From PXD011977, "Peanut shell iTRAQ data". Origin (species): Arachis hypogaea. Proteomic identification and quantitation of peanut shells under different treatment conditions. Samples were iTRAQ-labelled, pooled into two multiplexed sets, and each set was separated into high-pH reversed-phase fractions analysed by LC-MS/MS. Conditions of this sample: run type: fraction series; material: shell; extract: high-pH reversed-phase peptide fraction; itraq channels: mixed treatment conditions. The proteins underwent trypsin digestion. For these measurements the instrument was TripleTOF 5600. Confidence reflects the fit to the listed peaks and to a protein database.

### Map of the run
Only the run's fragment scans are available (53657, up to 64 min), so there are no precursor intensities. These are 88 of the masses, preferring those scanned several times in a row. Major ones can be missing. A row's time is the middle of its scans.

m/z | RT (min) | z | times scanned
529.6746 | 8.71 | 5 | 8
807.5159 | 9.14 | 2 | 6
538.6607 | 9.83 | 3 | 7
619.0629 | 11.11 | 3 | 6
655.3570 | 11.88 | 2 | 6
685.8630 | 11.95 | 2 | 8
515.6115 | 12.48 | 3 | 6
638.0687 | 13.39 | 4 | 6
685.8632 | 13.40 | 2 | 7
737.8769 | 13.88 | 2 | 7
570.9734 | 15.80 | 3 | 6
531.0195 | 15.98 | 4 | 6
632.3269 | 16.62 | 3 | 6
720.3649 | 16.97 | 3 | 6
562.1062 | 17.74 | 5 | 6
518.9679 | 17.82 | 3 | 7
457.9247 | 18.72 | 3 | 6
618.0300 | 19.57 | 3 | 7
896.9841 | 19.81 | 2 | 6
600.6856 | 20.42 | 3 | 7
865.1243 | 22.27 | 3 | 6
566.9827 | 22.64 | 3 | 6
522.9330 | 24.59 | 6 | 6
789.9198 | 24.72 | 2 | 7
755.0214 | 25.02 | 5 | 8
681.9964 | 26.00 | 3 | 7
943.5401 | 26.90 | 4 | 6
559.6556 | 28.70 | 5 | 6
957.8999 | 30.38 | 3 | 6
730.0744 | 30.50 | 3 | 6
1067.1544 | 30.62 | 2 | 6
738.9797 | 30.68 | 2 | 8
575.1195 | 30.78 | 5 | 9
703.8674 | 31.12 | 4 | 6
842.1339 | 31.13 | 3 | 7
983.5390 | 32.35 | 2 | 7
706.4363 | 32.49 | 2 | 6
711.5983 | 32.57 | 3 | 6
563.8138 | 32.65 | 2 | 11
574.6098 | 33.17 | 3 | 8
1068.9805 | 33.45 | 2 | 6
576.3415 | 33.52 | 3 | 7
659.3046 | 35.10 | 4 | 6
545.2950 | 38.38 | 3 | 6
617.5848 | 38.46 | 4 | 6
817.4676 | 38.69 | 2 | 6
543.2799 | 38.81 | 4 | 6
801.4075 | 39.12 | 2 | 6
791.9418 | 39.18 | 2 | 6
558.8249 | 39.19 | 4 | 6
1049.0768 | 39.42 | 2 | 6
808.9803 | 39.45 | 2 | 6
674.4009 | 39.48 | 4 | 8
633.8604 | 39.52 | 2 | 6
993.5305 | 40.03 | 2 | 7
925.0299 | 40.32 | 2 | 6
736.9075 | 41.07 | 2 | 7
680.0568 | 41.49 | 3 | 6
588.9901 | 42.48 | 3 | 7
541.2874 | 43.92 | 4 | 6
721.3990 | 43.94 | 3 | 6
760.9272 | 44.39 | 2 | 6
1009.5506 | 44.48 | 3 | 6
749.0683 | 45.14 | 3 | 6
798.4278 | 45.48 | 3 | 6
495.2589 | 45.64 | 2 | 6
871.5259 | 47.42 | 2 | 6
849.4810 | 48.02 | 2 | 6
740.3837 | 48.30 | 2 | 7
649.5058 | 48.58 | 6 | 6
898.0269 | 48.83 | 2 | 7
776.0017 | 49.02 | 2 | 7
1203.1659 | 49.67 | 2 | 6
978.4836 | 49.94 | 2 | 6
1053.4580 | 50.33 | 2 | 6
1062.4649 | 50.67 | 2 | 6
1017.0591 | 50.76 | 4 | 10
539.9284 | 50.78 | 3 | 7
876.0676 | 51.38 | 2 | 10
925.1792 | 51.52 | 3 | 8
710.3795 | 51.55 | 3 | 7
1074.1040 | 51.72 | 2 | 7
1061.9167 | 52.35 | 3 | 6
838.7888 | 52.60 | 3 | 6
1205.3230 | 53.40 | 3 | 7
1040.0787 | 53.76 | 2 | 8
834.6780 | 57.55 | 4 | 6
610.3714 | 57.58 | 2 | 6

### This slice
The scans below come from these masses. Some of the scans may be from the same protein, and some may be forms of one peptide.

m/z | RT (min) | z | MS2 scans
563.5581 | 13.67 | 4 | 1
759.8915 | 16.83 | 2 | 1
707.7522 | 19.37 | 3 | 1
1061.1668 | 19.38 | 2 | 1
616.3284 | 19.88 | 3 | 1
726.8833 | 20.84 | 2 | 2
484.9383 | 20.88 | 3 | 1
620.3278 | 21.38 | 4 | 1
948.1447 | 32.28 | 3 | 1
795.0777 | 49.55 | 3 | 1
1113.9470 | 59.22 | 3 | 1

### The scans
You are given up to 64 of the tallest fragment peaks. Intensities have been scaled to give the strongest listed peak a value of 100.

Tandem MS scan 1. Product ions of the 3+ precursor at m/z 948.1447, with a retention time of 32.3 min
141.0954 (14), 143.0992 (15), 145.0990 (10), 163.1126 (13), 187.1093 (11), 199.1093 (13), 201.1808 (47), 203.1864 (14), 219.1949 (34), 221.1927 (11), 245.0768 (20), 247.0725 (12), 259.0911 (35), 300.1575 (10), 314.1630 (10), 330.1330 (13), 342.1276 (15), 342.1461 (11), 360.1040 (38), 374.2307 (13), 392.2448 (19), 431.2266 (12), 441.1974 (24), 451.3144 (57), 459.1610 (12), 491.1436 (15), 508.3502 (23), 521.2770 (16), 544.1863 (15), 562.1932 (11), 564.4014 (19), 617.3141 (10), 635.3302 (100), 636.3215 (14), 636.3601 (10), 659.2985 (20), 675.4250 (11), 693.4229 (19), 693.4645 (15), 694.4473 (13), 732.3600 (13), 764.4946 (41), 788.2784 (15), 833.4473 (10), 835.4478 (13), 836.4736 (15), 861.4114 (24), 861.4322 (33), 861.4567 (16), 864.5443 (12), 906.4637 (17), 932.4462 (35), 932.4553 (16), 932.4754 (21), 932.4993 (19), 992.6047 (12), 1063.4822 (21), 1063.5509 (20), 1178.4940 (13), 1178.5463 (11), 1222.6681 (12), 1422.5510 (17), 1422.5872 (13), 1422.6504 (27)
Annotation: 451.31 y1 +K[iTRAQ8plex], 564.40 y2 +I, 764.49 y4 +AE, 992.60 y6 +EV, 1222.67 y8 +DD, 392.24 b1 +[iTRAQ8plex]-S, 521.28 b2 +E, 635.33 b3 +N, 861.43 b5 +PE, 932.46 b6 +A, 1063.48 b7 +M, 1178.55 b8 +D, 1422.59 b10 +ED, 675.43 y3-H2O, 374.23 y4-NH3 2+, 617.31 b3-H2O, 300.16 internal-EVA, 360.10 internal-DED, 491.14 internal-MDED
Possible sequences:
1. [iTRAQ8plex]-SENPEAMDEDVVDDEVAEIK[iTRAQ8plex] 0.99
Protein: Cell division cycle protein 48 (Ahy_A08g039356, A0A445BWH0)

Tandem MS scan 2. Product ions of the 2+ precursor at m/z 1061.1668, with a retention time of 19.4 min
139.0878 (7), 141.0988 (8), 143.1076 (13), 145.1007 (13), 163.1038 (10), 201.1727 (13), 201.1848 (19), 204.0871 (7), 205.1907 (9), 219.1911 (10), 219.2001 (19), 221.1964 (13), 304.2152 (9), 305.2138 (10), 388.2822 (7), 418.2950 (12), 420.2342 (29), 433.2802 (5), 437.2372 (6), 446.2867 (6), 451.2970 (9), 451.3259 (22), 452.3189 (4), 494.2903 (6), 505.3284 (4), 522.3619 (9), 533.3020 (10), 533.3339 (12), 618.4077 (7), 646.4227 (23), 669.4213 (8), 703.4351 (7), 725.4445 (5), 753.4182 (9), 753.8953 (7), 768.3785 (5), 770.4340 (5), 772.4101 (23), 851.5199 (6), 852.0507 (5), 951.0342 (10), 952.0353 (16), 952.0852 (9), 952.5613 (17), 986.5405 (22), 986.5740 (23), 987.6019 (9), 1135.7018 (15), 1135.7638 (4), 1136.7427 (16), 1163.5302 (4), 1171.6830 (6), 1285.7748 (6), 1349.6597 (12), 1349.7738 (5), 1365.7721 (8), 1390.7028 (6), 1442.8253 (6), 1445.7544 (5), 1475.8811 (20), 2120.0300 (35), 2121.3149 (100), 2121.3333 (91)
Annotation: 451.33 y1 +K[iTRAQ8plex], 522.36 y2 +A, 669.42 y3 +F, 986.57 y6 +PYG, 1475.88 y8 +GK[iTRAQ8plex], 851.52 y10 2+ +LI, 420.23 b1 +[iTRAQ8plex]-D, 533.33 b2 +L, 646.42 b3 +I, 703.44 b4 +G, 505.33 a2, 618.41 a3, 2121.31 p, 305.21 intact tag
Possible sequences:
1. [iTRAQ8plex]-DLIGK[iTRAQ8plex]PYGFAK[iTRAQ8plex] 0.99
Protein: Heat shock 70 kDa protein 17 (Ahy_A04g021571, A0A445DKT8)

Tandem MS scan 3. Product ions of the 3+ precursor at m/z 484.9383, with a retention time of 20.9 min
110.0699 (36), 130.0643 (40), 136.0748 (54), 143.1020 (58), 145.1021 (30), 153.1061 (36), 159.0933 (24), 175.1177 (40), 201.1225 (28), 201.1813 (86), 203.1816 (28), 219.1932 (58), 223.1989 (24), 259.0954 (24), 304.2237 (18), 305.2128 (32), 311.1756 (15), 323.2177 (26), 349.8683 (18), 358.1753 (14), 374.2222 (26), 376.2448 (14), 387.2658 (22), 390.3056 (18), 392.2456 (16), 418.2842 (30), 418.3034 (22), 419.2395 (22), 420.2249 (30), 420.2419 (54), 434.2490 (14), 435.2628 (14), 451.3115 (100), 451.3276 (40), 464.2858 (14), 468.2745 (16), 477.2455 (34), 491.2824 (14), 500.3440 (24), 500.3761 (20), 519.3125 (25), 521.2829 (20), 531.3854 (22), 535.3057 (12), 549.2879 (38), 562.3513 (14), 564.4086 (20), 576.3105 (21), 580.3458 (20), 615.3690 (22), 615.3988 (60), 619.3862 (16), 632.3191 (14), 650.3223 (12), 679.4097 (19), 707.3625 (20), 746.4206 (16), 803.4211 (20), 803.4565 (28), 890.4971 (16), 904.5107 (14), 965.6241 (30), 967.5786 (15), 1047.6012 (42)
Annotation: 175.12 y1 +R, 387.27 y3 +VI, 746.42 y6 +MDL, 803.46 y7 +G, 420.24 b1 +[iTRAQ8plex]-D, 549.29 b2 +E, 650.32 b3 +T, 707.36 b4 +G, 632.32 b3-H2O, 392.25 a1, 521.28 a2, 305.21 intact tag
Possible sequences:
1. [iTRAQ8plex]-DETGMDLVIR 0.98
Protein: E3 ubiquitin-protein ligase listerin (Ahy_A07g032586, A0A445C7D8)

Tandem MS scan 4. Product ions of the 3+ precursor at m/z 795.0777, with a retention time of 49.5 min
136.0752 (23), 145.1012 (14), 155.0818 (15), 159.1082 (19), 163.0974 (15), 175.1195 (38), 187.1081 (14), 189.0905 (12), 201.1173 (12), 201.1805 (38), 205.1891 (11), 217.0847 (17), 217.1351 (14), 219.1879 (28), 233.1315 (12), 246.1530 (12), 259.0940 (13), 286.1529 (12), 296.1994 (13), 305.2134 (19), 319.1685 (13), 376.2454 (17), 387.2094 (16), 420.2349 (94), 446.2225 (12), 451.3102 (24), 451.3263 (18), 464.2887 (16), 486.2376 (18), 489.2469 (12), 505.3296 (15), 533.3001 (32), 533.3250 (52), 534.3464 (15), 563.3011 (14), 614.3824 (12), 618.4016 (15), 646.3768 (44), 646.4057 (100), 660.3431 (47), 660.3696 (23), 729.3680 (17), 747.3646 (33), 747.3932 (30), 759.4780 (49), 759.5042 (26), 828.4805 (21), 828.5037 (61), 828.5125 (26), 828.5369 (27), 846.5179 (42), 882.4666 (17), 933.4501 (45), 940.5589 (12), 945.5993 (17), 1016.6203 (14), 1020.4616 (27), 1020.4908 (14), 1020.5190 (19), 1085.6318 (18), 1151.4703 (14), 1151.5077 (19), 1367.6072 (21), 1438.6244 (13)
Annotation: 175.12 y1 +R, 246.15 y2 +A, 563.30 y5 +GPY, 660.34 y6 +P, 747.36 y7 +S, 933.45 y9 +GE, 1020.46 y10 +S, 1151.51 y11 +M, 1367.61 y13 +SE, 1438.62 y14 +A, 420.23 b1 +[iTRAQ8plex]-D, 533.33 b2 +I, 646.41 b3 +L, 759.50 b4 +I, 846.52 b5 +S, 945.60 b6 +V, 1016.62 b7 +A, 489.25 y4-NH3, 729.37 y7-H2O, 828.51 b5-H2O, 1085.63 b8-H2O, 505.33 a2, 618.40 a3, 155.08 internal-PG, 187.11 internal-SV, 136.08 Y immonium, 305.21 intact tag
Possible sequences:
1. [iTRAQ8plex]-DILISVASEMSGESPGPYAR 0.99
Protein: Protein NRT1/ PTR FAMILY 4.6 (Ahy_B03g062621, A0A444ZV86)

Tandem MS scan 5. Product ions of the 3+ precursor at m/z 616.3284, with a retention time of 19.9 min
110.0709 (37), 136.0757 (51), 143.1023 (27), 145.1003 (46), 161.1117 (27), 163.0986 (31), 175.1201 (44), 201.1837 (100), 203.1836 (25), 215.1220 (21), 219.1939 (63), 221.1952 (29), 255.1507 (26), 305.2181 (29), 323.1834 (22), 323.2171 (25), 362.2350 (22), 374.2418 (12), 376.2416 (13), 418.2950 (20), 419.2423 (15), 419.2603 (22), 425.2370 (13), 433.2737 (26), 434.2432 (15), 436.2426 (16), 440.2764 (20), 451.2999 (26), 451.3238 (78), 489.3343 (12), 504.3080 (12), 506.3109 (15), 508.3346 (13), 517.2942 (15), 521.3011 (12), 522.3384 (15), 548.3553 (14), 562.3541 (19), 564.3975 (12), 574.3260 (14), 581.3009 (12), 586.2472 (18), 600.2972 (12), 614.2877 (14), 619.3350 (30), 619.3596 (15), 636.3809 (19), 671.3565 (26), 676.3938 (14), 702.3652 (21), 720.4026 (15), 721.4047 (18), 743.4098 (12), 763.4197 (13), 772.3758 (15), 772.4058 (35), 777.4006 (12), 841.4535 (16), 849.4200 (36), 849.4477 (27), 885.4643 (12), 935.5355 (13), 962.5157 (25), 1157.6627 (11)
Annotation: 175.12 y1 +R, 671.36 y6, 772.41 y7 +T, 885.46 y8 +L, 362.24 b1 +[iTRAQ8plex]-G, 433.27 b2 +A, 504.31 b3 +A, 619.34 b4 +D, 849.42 b6 +TE, 962.52 b7 +L, 434.24 y8-H2O 2+, 702.37 b5-H2O
Possible sequences:
1. [iTRAQ8plex]-GAADTELLTAAEQPR 0.99
Protein: N-acetyltransferase domain-containing protein (Ahy_B03g068671, A0A445AAL7)

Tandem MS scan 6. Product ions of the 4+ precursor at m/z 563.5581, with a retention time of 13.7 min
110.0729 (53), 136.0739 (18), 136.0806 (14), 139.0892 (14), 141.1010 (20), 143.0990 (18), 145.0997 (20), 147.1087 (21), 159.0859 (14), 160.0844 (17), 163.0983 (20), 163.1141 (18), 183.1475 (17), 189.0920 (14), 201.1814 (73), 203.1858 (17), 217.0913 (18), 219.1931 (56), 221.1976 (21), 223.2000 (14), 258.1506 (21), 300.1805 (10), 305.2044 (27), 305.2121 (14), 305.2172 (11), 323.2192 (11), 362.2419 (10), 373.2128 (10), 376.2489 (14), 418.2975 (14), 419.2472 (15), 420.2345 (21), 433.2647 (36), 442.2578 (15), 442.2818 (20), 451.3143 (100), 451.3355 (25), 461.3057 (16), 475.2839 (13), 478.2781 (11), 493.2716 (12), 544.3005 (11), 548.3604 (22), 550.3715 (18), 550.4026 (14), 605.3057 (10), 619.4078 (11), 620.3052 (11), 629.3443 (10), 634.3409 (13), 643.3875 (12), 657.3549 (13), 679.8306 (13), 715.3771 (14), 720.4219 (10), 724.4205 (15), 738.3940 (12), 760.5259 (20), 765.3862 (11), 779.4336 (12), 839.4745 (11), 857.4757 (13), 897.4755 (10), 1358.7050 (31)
Annotation: 451.31 y1 +K[iTRAQ8plex], 760.53 y4 +PLV, 657.35 b3 +[iTRAQ8plex]-HTN, 857.48 b5 +VT, 493.27 b6 2+ +Q, 839.47 b5-H2O, 420.23 b5-H2O 2+, 110.07 H immonium, 305.21 intact tag
Possible sequences:
1. [iTRAQ8plex]-HTNVTQGQSFSPLVK[iTRAQ8plex] 0.90
Protein: Protein NRT1/ PTR FAMILY 4.6 (Ahy_B03g062621, A0A444ZV86)

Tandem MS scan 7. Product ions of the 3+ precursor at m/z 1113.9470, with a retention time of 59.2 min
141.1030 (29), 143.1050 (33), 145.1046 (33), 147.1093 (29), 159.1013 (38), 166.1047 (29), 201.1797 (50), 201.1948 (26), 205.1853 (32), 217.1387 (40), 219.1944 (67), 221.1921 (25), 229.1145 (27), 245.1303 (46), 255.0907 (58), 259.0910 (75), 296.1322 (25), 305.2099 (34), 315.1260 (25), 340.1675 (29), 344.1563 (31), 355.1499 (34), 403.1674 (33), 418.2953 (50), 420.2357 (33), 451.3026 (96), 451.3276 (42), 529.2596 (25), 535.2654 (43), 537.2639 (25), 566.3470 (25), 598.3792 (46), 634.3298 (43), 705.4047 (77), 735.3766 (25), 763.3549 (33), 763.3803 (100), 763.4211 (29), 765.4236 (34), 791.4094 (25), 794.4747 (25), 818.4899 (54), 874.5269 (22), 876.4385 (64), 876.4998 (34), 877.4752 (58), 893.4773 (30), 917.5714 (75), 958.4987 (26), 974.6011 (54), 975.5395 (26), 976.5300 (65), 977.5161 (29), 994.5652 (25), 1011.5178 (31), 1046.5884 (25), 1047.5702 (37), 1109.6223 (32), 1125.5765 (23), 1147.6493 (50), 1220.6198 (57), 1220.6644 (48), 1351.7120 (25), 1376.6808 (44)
Annotation: 566.35 y2 +DK[iTRAQ8plex], 1109.62 y7, 418.30 b1 +[iTRAQ8plex]-I, 705.40 b4 +SEA, 818.49 b5 +L, 917.57 b6 +V, 974.60 b7 +G, 1220.66 b9 +MD
Possible sequences:
1. [iTRAQ8plex]-ISEALVGMDPTLQSQIDQAMIDLDK[iTRAQ8plex] 0.90
Protein: phosphopyruvate hydratase (Ahy_A07g031090, A0A445C2U0)

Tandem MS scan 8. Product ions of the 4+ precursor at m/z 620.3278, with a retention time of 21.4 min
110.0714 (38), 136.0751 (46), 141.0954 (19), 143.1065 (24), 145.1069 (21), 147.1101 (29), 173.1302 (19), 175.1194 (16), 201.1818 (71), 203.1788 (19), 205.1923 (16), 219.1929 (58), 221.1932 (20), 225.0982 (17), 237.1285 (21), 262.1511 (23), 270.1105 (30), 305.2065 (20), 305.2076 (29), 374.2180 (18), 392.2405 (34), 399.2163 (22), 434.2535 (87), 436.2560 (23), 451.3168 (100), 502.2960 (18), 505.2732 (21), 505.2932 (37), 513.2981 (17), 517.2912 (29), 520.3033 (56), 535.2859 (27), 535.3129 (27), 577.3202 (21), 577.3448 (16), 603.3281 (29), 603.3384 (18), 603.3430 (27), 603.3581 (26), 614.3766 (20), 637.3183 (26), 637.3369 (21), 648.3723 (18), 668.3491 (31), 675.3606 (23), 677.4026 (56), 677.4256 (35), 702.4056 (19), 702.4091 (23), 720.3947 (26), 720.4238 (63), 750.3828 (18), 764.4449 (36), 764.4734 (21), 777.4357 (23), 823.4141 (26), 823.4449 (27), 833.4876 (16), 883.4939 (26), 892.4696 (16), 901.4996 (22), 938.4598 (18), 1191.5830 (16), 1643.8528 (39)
Annotation: 175.12 y1 +R, 262.15 y2 +S, 436.26 b1 +[iTRAQ8plex]-M, 637.34 b3 +SN, 502.30 y6-H2O 2+, 505.27 b2-H2O
Possible sequences:
1. [iTRAQ8plex]-MSNLIGFNM[Oxidation]ETK[iTRAQ8plex]PESR 0.55
Protein: Eukaryotic translation initiation factor 3 subunit A (Ahy_B06g081995, A0A444YMJ1), if the peptide is right

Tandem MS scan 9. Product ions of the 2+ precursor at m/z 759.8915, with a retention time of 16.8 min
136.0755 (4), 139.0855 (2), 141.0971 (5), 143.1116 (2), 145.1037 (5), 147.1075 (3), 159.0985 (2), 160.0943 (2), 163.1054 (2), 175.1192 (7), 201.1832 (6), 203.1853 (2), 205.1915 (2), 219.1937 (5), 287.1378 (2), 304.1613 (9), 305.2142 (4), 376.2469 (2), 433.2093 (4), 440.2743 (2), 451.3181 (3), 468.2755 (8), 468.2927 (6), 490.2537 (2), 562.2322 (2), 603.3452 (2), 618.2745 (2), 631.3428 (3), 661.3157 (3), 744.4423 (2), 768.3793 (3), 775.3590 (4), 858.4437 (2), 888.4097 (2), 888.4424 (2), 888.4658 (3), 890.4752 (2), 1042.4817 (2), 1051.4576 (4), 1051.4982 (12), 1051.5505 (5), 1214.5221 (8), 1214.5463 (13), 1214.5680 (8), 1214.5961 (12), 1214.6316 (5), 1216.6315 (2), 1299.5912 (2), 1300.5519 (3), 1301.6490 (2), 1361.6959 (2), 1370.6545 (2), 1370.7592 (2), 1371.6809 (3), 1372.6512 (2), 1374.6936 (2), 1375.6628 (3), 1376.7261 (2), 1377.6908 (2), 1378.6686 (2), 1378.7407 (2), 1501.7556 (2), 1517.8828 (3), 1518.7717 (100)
Annotation: 175.12 y1 +R, 304.16 y2 +E, 433.21 y3 +E, 661.32 y5 +VE, 775.36 y6 +N, 888.44 y7 +L, 1051.50 y8 +Y, 468.28 b1 +[iTRAQ8plex]-Y, 631.34 b2 +Y, 287.14 y2-NH3, 603.35 a2, 1518.77 p, 136.08 Y immonium, 305.21 intact tag
Possible sequences:
1. [iTRAQ8plex]-YYLNVEEER 0.99
Protein: Eukaryotic translation initiation factor 3 subunit A (Ahy_B06g081995, A0A444YMJ1)

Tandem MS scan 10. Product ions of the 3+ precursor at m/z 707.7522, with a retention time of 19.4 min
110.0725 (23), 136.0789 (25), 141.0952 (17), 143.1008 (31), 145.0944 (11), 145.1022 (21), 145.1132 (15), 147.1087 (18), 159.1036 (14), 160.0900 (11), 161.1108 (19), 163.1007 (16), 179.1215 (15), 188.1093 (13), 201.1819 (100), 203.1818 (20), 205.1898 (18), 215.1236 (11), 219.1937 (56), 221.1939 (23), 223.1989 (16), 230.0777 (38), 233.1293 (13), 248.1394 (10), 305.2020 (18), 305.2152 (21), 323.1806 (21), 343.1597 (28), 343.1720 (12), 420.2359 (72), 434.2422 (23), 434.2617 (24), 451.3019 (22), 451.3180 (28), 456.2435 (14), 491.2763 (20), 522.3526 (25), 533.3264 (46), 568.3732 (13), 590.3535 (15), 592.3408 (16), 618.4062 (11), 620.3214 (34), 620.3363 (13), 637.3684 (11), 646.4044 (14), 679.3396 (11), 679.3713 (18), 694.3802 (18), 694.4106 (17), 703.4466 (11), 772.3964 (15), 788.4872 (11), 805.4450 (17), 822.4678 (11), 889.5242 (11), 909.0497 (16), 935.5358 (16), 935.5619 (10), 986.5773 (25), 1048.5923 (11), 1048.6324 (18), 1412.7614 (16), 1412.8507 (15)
The same neutral mass as scan 2, at another charge and at about the same time. Shared peaks include that scan's b1, b2, y1, y2 and y6.
Annotation: 451.32 y1 +K[iTRAQ8plex], 522.35 y2 +A, 889.52 y5 +YGF, 986.58 y6 +P, 420.24 b1 +[iTRAQ8plex]-D, 533.33 b2 +L, 646.40 b3 +I, 568.37 b5 2+ +GK[iTRAQ8plex], 618.41 a3, 305.22 intact tag
Possible sequences:
1. [iTRAQ8plex]-DLIGK[iTRAQ8plex]PYGFAK[iTRAQ8plex] 0.99
Protein: Heat shock 70 kDa protein 17 (Ahy_A04g021571, A0A445DKT8)

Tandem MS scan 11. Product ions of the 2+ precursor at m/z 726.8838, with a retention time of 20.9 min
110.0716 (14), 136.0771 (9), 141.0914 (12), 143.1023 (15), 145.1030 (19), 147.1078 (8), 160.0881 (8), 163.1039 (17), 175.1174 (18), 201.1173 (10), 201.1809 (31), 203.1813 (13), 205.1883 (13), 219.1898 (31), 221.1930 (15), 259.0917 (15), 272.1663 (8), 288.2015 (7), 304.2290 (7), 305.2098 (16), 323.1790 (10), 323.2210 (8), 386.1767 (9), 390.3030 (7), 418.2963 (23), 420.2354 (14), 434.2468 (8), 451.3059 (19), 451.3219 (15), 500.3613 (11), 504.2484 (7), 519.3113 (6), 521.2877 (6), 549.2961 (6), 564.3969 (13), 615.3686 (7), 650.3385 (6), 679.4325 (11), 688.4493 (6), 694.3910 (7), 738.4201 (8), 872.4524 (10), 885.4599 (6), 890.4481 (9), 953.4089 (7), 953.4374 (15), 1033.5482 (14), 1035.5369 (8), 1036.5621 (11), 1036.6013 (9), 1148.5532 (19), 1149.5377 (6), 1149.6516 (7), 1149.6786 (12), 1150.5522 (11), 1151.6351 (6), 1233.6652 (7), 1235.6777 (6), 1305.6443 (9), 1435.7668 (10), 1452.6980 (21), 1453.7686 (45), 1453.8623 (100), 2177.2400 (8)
Annotation: 175.12 y1 +R, 288.20 y2 +I, 500.36 y4 +LV, 615.37 y5 +D, 1033.55 y9, 420.24 b1 +[iTRAQ8plex]-D, 650.34 b3 +ET, 953.41 b6 +GMD, 521.29 a2, 305.21 intact tag
Possible sequences:
1. [iTRAQ8plex]-DETGMDLVIR 0.90
Protein: E3 ubiquitin-protein ligase listerin (Ahy_A07g032586, A0A445C7D8)

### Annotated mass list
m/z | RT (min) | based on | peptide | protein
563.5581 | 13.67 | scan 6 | [iTRAQ8plex]-HTNVTQGQSFSPLVK[iTRAQ8plex] | Protein NRT1/ PTR FAMILY 4.6 (A0A444ZV86)
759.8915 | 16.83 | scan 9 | [iTRAQ8plex]-YYLNVEEER | Eukaryotic translation initiation factor 3 subunit A (A0A444YMJ1)
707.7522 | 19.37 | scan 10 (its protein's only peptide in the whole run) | [iTRAQ8plex]-DLIGK[iTRAQ8plex]PYGFAK[iTRAQ8plex] | Heat shock 70 kDa protein 17 (A0A445DKT8) (rests on one peptide)
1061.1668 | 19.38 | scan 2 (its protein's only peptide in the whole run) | [iTRAQ8plex]-DLIGK[iTRAQ8plex]PYGFAK[iTRAQ8plex] | Heat shock 70 kDa protein 17 (A0A445DKT8) (rests on one peptide)
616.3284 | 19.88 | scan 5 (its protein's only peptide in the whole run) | [iTRAQ8plex]-GAADTELLTAAEQPR | N-acetyltransferase domain-containing protein (A0A445AAL7) (rests on one peptide)
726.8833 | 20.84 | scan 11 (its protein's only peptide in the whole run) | [iTRAQ8plex]-DETGMDLVIR | E3 ubiquitin-protein ligase listerin (A0A445C7D8) (rests on one peptide)
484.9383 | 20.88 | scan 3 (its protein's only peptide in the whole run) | [iTRAQ8plex]-DETGMDLVIR | E3 ubiquitin-protein ligase listerin (A0A445C7D8) (rests on one peptide)
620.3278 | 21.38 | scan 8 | [iTRAQ8plex]-MSNLIGFNM[Oxidation]ETK[iTRAQ8plex]PESR (uncertain) | Eukaryotic translation initiation factor 3 subunit A (A0A444YMJ1), if the peptide is right
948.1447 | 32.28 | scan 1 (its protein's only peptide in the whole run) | [iTRAQ8plex]-SENPEAMDEDVVDDEVAEIK[iTRAQ8plex] | Cell division cycle protein 48 (A0A445BWH0) (rests on one peptide)
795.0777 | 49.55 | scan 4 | [iTRAQ8plex]-DILISVASEMSGESPGPYAR | Protein NRT1/ PTR FAMILY 4.6 (A0A444ZV86)
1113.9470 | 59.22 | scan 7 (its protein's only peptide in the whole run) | [iTRAQ8plex]-ISEALVGMDPTLQSQIDQAMIDLDK[iTRAQ8plex] | phosphopyruvate hydratase (A0A445C2U0) (rests on one peptide)

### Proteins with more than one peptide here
- Scans 4 and 6: 2 peptides of Protein NRT1/ PTR FAMILY 4.6 (Ahy_B03g062621, A0A444ZV86). These scans cover residues 1243-1262 and 1327-1341 of its 1441 residues.